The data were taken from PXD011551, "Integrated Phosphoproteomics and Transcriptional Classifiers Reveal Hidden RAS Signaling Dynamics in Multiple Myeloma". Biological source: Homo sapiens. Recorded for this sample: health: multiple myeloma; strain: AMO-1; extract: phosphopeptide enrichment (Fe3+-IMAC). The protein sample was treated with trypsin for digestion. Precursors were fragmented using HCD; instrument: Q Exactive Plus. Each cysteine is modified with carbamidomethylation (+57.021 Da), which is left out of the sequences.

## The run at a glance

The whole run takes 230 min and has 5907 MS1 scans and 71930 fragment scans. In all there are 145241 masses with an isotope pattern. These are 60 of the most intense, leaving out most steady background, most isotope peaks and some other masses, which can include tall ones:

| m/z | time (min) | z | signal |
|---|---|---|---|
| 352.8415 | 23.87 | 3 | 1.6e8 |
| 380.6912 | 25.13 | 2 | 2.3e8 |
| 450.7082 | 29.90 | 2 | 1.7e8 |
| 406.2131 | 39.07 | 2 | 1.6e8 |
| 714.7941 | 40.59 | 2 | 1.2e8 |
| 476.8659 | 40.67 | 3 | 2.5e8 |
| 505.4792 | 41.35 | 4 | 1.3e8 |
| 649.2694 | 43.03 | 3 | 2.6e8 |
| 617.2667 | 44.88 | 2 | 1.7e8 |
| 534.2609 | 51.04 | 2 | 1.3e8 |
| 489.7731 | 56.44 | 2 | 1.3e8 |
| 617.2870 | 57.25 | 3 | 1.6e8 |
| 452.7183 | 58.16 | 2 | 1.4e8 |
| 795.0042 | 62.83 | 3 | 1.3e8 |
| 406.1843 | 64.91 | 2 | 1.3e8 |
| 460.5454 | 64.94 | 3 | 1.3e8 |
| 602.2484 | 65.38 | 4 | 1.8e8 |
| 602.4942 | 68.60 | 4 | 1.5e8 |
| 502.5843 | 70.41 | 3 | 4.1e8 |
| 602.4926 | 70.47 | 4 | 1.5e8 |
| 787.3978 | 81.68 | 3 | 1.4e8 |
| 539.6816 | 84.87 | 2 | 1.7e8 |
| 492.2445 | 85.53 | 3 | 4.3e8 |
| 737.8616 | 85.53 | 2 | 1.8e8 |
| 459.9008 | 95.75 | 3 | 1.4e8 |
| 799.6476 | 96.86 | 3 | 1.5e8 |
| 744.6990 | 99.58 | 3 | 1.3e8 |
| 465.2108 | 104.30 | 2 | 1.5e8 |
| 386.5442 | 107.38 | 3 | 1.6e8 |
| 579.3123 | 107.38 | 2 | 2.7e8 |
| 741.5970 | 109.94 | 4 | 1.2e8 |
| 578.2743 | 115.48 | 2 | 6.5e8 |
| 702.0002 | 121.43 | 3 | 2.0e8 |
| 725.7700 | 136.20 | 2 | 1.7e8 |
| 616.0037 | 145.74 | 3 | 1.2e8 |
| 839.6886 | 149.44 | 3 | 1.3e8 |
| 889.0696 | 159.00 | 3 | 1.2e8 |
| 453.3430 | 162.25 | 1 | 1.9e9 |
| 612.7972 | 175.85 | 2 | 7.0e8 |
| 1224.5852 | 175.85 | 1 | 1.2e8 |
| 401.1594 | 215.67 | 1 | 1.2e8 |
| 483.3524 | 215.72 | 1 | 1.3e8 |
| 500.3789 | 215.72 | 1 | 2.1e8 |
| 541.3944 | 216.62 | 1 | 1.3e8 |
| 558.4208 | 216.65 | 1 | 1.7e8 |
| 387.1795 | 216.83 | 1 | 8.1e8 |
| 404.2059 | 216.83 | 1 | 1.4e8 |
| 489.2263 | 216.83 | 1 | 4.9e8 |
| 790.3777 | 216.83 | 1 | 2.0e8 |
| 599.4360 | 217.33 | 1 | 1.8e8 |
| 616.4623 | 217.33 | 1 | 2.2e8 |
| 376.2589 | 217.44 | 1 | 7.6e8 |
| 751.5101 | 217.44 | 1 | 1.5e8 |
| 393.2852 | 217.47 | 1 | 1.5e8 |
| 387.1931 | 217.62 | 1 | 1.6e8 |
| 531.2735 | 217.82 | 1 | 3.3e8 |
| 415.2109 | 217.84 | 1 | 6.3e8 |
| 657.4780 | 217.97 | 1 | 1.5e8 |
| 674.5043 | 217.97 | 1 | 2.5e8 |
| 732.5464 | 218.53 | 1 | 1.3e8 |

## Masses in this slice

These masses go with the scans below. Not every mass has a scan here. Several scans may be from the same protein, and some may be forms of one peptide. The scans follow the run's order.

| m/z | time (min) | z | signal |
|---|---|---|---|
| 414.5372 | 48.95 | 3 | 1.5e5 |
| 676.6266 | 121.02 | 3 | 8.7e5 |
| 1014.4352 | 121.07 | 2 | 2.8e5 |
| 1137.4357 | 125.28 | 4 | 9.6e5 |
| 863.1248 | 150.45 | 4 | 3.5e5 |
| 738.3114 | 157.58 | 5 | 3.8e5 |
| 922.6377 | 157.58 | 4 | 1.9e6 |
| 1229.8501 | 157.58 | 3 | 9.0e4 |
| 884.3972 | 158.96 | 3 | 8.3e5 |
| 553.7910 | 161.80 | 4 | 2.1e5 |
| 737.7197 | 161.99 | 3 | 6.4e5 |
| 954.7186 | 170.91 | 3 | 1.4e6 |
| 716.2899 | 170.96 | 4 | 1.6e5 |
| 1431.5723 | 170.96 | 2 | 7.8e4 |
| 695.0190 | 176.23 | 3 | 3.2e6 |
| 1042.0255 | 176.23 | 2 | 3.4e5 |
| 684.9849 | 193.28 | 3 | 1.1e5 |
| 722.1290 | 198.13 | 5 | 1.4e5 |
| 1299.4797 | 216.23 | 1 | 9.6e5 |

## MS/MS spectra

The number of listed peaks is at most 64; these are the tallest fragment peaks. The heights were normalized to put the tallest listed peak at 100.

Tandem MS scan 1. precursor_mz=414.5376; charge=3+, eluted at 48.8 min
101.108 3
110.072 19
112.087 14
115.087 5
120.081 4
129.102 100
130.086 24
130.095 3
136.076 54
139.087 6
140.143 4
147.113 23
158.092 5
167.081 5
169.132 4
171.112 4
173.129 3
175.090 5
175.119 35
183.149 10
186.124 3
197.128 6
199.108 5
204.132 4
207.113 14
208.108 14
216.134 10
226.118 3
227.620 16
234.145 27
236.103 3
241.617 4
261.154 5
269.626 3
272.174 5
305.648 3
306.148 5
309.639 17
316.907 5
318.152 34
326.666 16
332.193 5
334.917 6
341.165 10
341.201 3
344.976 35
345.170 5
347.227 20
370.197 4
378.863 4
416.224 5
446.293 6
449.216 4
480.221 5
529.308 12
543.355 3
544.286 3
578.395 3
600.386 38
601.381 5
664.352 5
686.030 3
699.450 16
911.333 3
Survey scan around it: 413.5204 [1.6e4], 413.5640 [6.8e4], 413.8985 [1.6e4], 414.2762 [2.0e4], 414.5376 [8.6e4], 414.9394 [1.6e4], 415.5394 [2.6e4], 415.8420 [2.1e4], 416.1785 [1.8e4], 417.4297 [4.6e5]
Peptide call: KMANSS(ph)PVLSK, probability 75% or KMANS(ph)SPVLSK, probability 25%
The site of the modification is ambiguous.
From: Pre-mRNA-splicing factor CWC25 homolog (CWC25, Q9NXE8)
Explained peaks (top candidate): a1 (101.108) | y1-H2O (129.102) | y1-NH3 (130.086) | y1 (147.113) | y2-H2O (216.134) | y2 (234.145) | y5^2+ (272.174) | y3 (347.227) | y4 (446.293) | y5 (543.355)

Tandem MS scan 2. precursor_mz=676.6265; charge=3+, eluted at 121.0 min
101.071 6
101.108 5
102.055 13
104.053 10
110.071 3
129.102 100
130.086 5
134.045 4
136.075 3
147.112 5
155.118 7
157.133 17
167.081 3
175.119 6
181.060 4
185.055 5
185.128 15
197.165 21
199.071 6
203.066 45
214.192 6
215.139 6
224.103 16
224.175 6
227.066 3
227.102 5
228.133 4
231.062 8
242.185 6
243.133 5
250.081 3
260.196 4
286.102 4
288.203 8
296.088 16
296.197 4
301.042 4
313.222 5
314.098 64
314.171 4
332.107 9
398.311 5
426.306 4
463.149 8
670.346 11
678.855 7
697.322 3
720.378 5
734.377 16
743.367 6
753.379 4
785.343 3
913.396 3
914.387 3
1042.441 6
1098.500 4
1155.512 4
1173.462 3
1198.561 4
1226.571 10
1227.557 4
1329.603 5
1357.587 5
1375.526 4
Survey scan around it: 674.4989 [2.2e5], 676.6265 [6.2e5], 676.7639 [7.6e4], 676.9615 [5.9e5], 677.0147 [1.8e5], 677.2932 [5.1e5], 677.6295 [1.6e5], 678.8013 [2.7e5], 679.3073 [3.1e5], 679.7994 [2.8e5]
Peptide call: KIALESEGRPEEQMES(ph)D, probability 99%
From: Sequestosome-1 (SQSTM1, Q13501)
Explained peaks: Q immonium (101.071) | a1 (101.108) | E immonium (102.055) | M immonium (104.053) | y1 (134.045) | y2-H3PO4 (203.066) | a2 (214.192) | b2-H2O (224.175) | b2 (242.185) | b3-NH3 (296.197) | y2 (301.042) | b3 (313.222) | int(ALE) (314.171) | y3-H3PO4 (332.107) | a4 (398.311) | b4 (426.306) | y4-H3PO4 (463.149) | b12^2+ (670.346) | b13^2+ (734.377) | y12-H3PO4 (1375.526)

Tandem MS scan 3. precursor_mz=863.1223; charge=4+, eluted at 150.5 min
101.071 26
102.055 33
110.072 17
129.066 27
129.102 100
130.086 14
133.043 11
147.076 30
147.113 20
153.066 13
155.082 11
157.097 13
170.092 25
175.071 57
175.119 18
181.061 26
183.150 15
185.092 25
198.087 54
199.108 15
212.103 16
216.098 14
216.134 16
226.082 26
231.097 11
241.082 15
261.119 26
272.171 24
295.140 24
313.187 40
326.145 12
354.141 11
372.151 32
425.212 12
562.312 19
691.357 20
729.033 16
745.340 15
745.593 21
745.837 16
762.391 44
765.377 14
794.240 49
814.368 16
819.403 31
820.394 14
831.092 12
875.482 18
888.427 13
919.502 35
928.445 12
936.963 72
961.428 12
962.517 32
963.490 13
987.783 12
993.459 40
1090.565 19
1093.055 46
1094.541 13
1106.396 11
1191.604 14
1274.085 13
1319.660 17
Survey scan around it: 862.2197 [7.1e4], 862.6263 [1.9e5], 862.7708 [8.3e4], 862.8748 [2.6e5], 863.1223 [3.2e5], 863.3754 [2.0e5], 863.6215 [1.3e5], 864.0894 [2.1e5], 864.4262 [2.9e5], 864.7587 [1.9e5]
Peptide call: SSS(ph)QPSSCCSDPSKPGGNVEGATQSLAEQMRK as its M+2 isotope, probability 35% or SSSQPS(ph)SCCSDPSKPGGNVEGATQSLAEQMRK as its M+2 isotope, probability 20% or SSSQPSS(ph)CCSDPSKPGGNVEGATQSLAEQMRK as its M+2 isotope, probability 20% or SSSQPSSCCS(ph)DPSKPGGNVEGATQSLAEQMRK as its M+2 isotope, probability 10%
The site of the modification is ambiguous.
From: Sequestosome-1 (SQSTM1, Q13501), if the peptide is right
Explained peaks (top candidate): Q immonium (101.071) | E immonium (102.055) | y1-H2O (129.102) | y1-NH3 (130.086) | C(cam) immonium (133.043) | a2 (147.076) | y1 (147.113) | b2 (175.071) | int(PGG) (212.103) | int(PSK) (313.187) | int(PGGN) (326.145) | b4-H3PO4 (372.151) | int(PGGNV) (425.212) | y4 (562.312) | y5 (691.357) | y21^3+ (729.033) | y6 (762.391) | y14-H2O^2+ (765.377) | y7 (875.482) | y17^2+ (888.427) | y18-NH3^2+ (928.445) | y18^2+ (936.963) | y8 (962.517) | y28^3+ (993.459) | y9 (1090.565) | y21^2+ (1093.055) | y10 (1191.604) | y24^2+ (1274.085) | y12 (1319.660)

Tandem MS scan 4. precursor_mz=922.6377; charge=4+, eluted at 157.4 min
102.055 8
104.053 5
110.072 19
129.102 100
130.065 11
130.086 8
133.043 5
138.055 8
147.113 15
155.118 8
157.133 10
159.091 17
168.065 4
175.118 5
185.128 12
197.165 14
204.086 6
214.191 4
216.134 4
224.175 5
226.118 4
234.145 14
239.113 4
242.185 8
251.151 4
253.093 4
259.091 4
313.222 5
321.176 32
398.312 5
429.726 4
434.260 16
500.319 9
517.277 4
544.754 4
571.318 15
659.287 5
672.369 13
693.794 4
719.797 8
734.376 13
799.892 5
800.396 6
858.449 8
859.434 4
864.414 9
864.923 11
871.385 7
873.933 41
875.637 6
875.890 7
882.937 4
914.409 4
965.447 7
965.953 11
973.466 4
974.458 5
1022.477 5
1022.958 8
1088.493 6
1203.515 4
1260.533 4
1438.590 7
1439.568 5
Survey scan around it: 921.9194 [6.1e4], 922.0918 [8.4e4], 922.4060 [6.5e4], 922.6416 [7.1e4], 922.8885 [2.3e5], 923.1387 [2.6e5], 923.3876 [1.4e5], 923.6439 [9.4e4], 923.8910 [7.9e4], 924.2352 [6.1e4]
Compared with scan 2, the neutral mass is about 1659.66 Da heavier. Recurring here: that scan's b2, b3 and b13^2+.
Peptide call: KIALESEGRPEEQMESDNCS(ph)GGDDDWTHLSSK, probability 98%
From: Sequestosome-1 (SQSTM1, Q13501)
Explained peaks: E immonium (102.055) | M immonium (104.053) | H immonium (110.072) | y1-H2O (129.102) | y1-NH3 (130.086) | C(cam) immonium (133.043) | y1 (147.113) | int(IA-CO) (157.133) | W immonium (159.091) | int(IA) (185.128) | a2 (214.191) | y2-H2O (216.134) | b2-H2O (224.175) | y2 (234.145) | int(TH) (239.113) | b2 (242.185) | int(HL) (251.151) | int(EE) (259.091) | b3 (313.222) | y3 (321.176) | y7^2+ (429.726) | y4 (434.260) | y9^2+ (544.754) | y5 (571.318) | y12^2+ (659.287) | y6 (672.369) | y13-H3PO4^2+ (693.794) | b13^2+ (734.376) | b14^2+ (799.892) | b14^2+ iso1 (800.396) | y7 (858.449) | b15^2+ (864.414) | b15^2+ iso1 (864.923) | b17^2+ (965.447) | b17^2+ iso1 (965.953) | y8 (973.466) | b18^2+ (1022.477) | y9 (1088.493) | y10 (1203.515) | y11 (1260.533)

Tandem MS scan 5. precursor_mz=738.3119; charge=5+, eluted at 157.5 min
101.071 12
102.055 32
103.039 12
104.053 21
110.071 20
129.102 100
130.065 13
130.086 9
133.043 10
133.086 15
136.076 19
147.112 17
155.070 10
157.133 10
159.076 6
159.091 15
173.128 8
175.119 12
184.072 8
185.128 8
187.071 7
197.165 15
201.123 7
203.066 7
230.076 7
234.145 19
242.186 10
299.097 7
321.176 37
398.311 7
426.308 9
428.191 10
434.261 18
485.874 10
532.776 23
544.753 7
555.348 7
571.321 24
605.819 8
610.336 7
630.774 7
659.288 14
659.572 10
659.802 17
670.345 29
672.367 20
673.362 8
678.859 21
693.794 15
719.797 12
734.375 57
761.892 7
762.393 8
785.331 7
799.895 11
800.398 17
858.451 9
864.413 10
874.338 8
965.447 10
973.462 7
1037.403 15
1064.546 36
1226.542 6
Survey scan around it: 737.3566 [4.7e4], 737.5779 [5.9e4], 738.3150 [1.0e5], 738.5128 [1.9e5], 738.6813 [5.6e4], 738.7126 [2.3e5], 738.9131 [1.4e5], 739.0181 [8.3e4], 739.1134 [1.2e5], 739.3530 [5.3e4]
Same neutral mass as scan 4, at another charge and at about the same time. Shared peaks include scan 4's y3, y4, y5, y6, y7, y8, y9^2+ and y12^2+.
Peptide call: KIALESEGRPEEQMESDNCS(ph)GGDDDWTHLSSK, probability 95%
From: Sequestosome-1 (SQSTM1, Q13501)
Explained peaks: Q immonium (101.071) | E immonium (102.055) | M immonium (104.053) | H immonium (110.071) | y1-H2O (129.102) | y1-NH3 (130.086) | C(cam) immonium (133.043) | y1 (147.112) | int(IA-CO) (157.133) | int(EG-CO) (159.076) | W immonium (159.091) | int(LS-CO) (173.128) | int(IA) (185.128) | int(EG) (187.071) | int(LS) (201.123) | int(SD) (203.066) | int(DN) (230.076) | y2 (234.145) | b2 (242.186) | y3 (321.176) | a4 (398.311) | b4 (426.308) | y4 (434.261) | y9^2+ (544.753) | b5 (555.348) | y5 (571.321) | b11^2+ (605.819) | y11^2+ (630.774) | y12^2+ (659.288) | b12^2+ (670.345) | y6 (672.367) | y13-H3PO4^2+ (693.794) | b13^2+ (734.375) | b14^2+ (799.895) | b14^2+ iso1 (800.398) | y7 (858.451) | b15^2+ (864.413) | b17^2+ (965.447) | y8 (973.462)

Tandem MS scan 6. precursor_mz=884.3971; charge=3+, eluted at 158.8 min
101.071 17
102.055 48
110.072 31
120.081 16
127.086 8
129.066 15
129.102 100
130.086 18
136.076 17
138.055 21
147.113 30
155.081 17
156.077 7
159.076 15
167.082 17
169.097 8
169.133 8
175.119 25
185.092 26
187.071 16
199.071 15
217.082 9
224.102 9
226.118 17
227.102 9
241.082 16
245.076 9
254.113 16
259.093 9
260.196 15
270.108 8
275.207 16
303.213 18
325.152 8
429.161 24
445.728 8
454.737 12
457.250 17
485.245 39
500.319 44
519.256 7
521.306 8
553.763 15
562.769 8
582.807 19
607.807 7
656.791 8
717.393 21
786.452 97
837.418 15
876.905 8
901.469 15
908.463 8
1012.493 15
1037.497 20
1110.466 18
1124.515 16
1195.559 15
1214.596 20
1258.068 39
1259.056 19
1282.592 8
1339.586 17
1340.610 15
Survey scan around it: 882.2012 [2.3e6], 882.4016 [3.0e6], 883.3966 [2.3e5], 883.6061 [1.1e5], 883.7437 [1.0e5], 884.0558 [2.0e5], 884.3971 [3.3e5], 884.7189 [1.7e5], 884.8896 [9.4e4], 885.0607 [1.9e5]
Peptide call: AGEARPGPTAESASGPSEDPS(ph)VNFLK, probability 90%
From: Sequestosome-1 (SQSTM1, Q13501)
Explained peaks: a2 (101.071) | E immonium (102.055) | F immonium (120.081) | b2 (129.066) | y1-H2O (129.102) | y1-NH3 (130.086) | y1 (147.113) | y2 (260.196) | int(PSED) (429.161) | b10-H2O^2+ (445.728) | b10^2+ (454.737) | a5 (457.250) | b5 (485.245) | b11^2+ (519.256) | y4 (521.306) | b12-H2O^2+ (553.763) | b12^2+ (562.769) | y11-H3PO4^2+ (607.807) | y11^2+ (656.791) | y7-H3PO4 (786.452) | b9 (837.418) | y8-H3PO4 (901.469) | b10 (908.463) | b11 (1037.497) | b12 (1124.515) | b13 (1195.559) | y11-H3PO4 (1214.596) | b14 (1282.592)

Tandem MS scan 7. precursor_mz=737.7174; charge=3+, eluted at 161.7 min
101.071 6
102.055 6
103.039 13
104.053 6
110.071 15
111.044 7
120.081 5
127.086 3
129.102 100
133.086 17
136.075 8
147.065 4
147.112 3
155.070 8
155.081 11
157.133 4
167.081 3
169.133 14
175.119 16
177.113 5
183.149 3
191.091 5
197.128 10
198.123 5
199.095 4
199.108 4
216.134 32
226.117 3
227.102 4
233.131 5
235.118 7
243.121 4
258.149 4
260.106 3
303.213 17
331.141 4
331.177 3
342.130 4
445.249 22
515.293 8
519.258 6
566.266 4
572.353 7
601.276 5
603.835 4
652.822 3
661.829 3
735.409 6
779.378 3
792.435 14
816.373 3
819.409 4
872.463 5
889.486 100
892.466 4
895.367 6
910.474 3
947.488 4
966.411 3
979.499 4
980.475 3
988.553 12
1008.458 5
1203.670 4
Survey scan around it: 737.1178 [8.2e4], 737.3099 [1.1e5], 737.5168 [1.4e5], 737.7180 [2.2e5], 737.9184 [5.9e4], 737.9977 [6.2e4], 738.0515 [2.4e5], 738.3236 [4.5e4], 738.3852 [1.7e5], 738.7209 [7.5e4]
Peptide call: KMANSS(ph)PVLSKVPGYGLQVR, probability 70% or KMANS(ph)SPVLSKVPGYGLQVR, probability 25%
The site of the modification is ambiguous.
From: Pre-mRNA-splicing factor CWC25 homolog (CWC25, Q9NXE8)
Explained peaks (top candidate): Q immonium (101.071) | M immonium (104.053) | Y immonium (136.075) | y1 (175.119) | b2-NH3 (243.121) | b3 (331.177) | y8^2+ (445.249) | y5 (572.353) | b6-H3PO4 (601.276) | b12-H2O^2+ (652.822) | b12^2+ (661.829) | y6 (735.409) | y7 (792.435) | y8-NH3 (872.463) | y8 (889.486) | b8 (895.367) | b9-H3PO4 (910.474) | y9 (988.553) | b9 (1008.458) | y11 (1203.670)

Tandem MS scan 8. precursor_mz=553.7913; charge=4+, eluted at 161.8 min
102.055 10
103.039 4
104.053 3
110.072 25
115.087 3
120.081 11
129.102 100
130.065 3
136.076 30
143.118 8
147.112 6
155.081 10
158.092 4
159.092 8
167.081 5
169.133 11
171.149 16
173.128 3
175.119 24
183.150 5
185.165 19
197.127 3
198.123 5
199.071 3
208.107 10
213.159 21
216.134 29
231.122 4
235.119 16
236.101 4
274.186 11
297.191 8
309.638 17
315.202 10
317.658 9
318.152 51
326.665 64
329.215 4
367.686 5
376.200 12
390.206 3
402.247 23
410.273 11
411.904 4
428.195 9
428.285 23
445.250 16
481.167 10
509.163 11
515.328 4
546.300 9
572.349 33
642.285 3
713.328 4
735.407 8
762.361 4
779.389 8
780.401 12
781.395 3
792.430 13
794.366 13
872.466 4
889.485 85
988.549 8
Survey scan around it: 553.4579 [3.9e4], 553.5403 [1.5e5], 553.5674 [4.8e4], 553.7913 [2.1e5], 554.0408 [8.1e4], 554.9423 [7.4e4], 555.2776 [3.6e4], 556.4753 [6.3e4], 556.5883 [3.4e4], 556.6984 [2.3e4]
Peptide call: KMANSS(ph)PVLSKVPGYGLQVR as its M+1 isotope, probability 65% or KMANS(ph)SPVLSKVPGYGLQVR as its M+1 isotope, probability 15% or KMANSSPVLS(ph)KVPGYGLQVR as its M+1 isotope, probability 10%
The site of the modification is ambiguous.
From: Pre-mRNA-splicing factor CWC25 homolog (CWC25, Q9NXE8)
Explained peaks (top candidate): M immonium (104.053) | Y immonium (136.076) | y1-NH3 (158.092) | y1 (175.119) | y2 (274.186) | int(SKV-H2O) (297.191) | int(SKV) (315.202) | int(LSK) (329.215) | y3 (402.247) | b4-NH3 (428.195) | int(VLSK) (428.285) | y8^2+ (445.250) | y4 (515.328) | y5 (572.349) | y6 (735.407) | y7 (792.430) | y8-NH3 (872.466) | y8 (889.485) | y9 (988.549)

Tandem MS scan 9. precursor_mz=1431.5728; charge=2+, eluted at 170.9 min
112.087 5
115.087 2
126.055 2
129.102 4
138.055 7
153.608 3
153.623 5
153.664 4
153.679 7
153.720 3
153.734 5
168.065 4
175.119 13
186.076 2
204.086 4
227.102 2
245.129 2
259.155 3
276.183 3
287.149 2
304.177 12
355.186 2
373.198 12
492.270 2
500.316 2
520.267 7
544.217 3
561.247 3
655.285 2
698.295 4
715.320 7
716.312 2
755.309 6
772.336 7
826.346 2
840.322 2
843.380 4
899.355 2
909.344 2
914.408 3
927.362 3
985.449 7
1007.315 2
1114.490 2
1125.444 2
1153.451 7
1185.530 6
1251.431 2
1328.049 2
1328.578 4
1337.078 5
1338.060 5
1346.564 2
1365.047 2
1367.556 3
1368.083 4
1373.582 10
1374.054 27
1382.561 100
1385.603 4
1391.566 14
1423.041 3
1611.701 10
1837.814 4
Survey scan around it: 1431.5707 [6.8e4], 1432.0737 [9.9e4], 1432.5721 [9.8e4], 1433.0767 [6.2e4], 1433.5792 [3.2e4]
Peptide call: RFS(ph)FCCSPEPEAEAEAAAGPGPCER, probability 95%
From: Sequestosome-1 (SQSTM1, Q13501)
Explained peaks: R-NH3 immonium (112.087) | y1 (175.119) | int(PE) (227.102) | a2 (276.183) | b2-NH3 (287.149) | b2 (304.177) | b3-H3PO4 (373.198) | b4-H3PO4 (520.267) | y4-NH3 (544.217) | y4 (561.247) | y6-NH3 (698.295) | y6 (715.320) | y7-NH3 (755.309) | y7 (772.336) | y8-NH3 (826.346) | b6-H3PO4 (840.322) | y8 (843.380) | y9 (914.408) | b7-H3PO4 (927.362) | y10 (985.449) | b7-H2O (1007.315) | y11 (1114.490) | b9-H3PO4 (1153.451) | y12 (1185.530) | b9 (1251.431) | p-H3PO4^2+ (1382.561) | y14 (1385.603) | p-NH3^2+ (1423.041) | y16 (1611.701) | y18 (1837.814)

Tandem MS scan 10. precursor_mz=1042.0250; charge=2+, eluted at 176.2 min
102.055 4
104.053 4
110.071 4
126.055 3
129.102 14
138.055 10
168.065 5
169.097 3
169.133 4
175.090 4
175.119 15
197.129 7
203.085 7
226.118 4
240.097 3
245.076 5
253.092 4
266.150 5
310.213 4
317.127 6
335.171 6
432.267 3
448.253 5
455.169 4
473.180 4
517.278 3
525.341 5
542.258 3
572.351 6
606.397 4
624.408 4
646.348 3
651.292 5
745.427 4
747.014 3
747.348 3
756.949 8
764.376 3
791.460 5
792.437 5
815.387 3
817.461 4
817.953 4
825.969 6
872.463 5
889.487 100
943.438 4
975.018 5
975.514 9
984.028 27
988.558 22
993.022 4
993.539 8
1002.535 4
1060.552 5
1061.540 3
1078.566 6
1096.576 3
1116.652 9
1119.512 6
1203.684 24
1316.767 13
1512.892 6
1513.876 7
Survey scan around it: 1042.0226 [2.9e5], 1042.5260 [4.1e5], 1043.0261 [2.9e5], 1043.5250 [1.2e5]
Peptide call: MANSS(ph)PVLSKVPGYGLQVR, probability 98%
From: Pre-mRNA-splicing factor CWC25 homolog (CWC25, Q9NXE8)
Explained peaks: M immonium (104.053) | int(PV-CO) (169.133) | a2 (175.090) | y1 (175.119) | int(PV) (197.129) | b2 (203.085) | int(PVL) (310.213) | b3 (317.127) | b5-H3PO4 (473.180) | int(PVLSK) (525.341) | y5 (572.351) | int(PVLSKV) (624.408) | b14-H2O^2+ (747.348) | y14^2+ (756.949) | y15-H3PO4^2+ (791.460) | y7 (792.437) | y8-NH3 (872.463) | y8 (889.487) | y9 (988.558) | b11-H3PO4 (1096.576) | y10 (1116.652) | y11 (1203.684) | y12 (1316.767) | y14 (1512.892)

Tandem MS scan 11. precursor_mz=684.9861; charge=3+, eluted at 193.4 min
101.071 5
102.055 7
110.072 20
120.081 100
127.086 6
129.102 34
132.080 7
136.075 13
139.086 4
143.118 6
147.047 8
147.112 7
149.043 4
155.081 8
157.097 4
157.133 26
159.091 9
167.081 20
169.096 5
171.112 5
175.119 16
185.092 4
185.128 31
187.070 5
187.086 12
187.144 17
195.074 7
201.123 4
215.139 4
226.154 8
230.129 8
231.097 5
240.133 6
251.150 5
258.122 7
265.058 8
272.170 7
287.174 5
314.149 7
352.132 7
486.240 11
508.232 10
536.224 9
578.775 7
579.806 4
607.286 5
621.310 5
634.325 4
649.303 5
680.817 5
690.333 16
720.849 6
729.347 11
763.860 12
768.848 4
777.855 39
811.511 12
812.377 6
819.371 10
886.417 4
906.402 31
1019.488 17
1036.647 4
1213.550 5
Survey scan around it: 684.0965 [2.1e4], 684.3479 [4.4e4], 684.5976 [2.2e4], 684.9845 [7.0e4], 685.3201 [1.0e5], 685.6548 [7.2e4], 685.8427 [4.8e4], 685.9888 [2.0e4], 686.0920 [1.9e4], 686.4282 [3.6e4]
Peptide call: LAFPS(ph)PFGHLSEGFSHSR, probability 99%
From: Sequestosome-1 (SQSTM1, Q13501)
Explained peaks: E immonium (102.055) | H immonium (110.072) | F immonium (120.081) | a2 (157.133) | y1 (175.119) | b2 (185.128) | int(EG) (187.070) | int(LS) (201.123) | int(HL) (251.150) | int(PS(ph)) (265.058) | y4 (486.240) | y10^2+ (578.775) | y11^2+ (607.286) | y12^2+ (680.817) | y6 (690.333) | y13^2+ (729.347) | y14-H3PO4^2+ (763.860) | y15-H3PO4^2+ (812.377) | y7 (819.371) | y8 (906.402) | y9 (1019.488)

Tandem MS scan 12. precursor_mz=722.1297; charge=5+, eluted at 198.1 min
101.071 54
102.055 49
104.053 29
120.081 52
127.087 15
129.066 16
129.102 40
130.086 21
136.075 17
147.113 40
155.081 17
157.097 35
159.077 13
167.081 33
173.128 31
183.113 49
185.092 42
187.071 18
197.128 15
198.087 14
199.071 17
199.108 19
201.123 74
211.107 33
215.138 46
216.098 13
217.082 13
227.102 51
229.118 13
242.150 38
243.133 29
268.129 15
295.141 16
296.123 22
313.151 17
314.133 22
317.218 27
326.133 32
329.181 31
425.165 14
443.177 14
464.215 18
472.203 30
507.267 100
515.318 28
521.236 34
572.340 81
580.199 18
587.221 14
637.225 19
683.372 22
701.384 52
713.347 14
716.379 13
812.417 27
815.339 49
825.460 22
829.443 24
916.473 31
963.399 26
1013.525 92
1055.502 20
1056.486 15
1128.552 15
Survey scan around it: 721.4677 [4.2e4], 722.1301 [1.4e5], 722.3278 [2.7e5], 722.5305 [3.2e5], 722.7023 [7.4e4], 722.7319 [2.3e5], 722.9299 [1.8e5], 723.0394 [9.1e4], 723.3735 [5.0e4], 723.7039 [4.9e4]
Peptide call: EVDPSTGELQS(ph)LQMPESEGPSSLDPSQEGPTGLK, probability 35% or EVDPSTGELQSLQMPES(ph)EGPSSLDPSQEGPTGLK, probability 25% or EVDPSTGELQSLQMPESEGPSS(ph)LDPSQEGPTGLK, probability 15% or EVDPSTGELQSLQMPESEGPS(ph)SLDPSQEGPTGLK, probability 10%
The site of the modification is ambiguous.
From: Sequestosome-1 (SQSTM1, Q13501)
Explained peaks (top candidate): Q immonium (101.071) | a1 (102.055) | M immonium (104.053) | int(GP-CO) (127.087) | y1-H2O (129.102) | y1-NH3 (130.086) | y1 (147.113) | int(GP) (155.081) | int(PS-CO) (157.097) | int(TG) (159.077) | int(PS-H2O) (167.081) | int(PS) (185.092) | int(GE) (187.071) | int(SQ-H2O) (198.087) | int(ES-H2O) (199.071) | int(PT) (199.108) | a2 (201.123) | b2-H2O (211.107) | int(EL-CO) (215.138) | int(SQ) (216.098) | int(ES) (217.082) | int(PE) (227.102) | b2 (229.118) | int(LQ) (242.150) | int(EL) (243.133) | int(PSQ-H2O) (295.141) | int(PES-H2O) (296.123) | int(PSQ) (313.151) | int(PES) (314.133) | y3 (317.218) | b3-H2O (326.133) | int(PESE) (443.177) | int(PSTGE) (472.203) | y10^2+ (507.267) | y5 (515.318) | y6 (572.340) | y7-H2O (683.372) | y7 (701.384) | y8-NH3 (812.417) | b8 (815.339) | y8 (829.443) | y9 (916.473) | y10 (1013.525) | b10 (1056.486) | y11 (1128.552)

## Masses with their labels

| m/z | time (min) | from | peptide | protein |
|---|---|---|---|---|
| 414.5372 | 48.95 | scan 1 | KMANSS(ph)PVLSK (site uncertain) | CWC25 |
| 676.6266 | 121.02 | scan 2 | KIALESEGRPEEQMES(ph)D | SQSTM1 |
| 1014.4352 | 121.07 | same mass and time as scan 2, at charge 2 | KIALESEGRPEEQMES(ph)D | SQSTM1 |
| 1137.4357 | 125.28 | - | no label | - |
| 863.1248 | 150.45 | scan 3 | SSS(ph)QPSSCCSDPSKPGGNVEGATQSLAEQMRK as its M+2 isotope (only a guess) | SQSTM1, if the peptide is right |
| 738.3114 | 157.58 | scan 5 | KIALESEGRPEEQMESDNCS(ph)GGDDDWTHLSSK | SQSTM1 |
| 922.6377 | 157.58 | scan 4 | KIALESEGRPEEQMESDNCS(ph)GGDDDWTHLSSK | SQSTM1 |
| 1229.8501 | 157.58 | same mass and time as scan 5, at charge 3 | KIALESEGRPEEQMESDNCS(ph)GGDDDWTHLSSK | SQSTM1 |
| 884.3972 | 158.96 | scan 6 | AGEARPGPTAESASGPSEDPS(ph)VNFLK | SQSTM1 |
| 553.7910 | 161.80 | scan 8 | KMANSS(ph)PVLSKVPGYGLQVR as its M+1 isotope (site uncertain) | CWC25 |
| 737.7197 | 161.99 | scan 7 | KMANSS(ph)PVLSKVPGYGLQVR (site uncertain) | CWC25 |
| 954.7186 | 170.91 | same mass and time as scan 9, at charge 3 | RFS(ph)FCCSPEPEAEAEAAAGPGPCER | SQSTM1 |
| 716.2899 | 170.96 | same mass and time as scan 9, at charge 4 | RFS(ph)FCCSPEPEAEAEAAAGPGPCER | SQSTM1 |
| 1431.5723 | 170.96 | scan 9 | RFS(ph)FCCSPEPEAEAEAAAGPGPCER | SQSTM1 |
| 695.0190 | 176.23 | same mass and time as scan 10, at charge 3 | MANSS(ph)PVLSKVPGYGLQVR | CWC25 |
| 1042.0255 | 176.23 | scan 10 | MANSS(ph)PVLSKVPGYGLQVR | CWC25 |
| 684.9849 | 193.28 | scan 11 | LAFPS(ph)PFGHLSEGFSHSR | SQSTM1 |
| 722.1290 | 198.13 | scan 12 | EVDPSTGELQS(ph)LQMPESEGPSSLDPSQEGPTGLK (site uncertain) | SQSTM1 |
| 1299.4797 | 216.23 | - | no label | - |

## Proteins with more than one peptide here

- Scans 1, 7, 8 and 10: 3 peptides of Pre-mRNA-splicing factor CWC25 homolog (CWC25, Q9NXE8). These scans cover residues 213-232 of its 425 residues.
- Scans 2, 4, 5, 6, 9, 11 and 12: 6 peptides of Sequestosome-1 (SQSTM1, Q13501). These scans cover residues 22-46, 166-183, 213-238 and 313-378 of its 440 residues. Scan 3 may belong here too.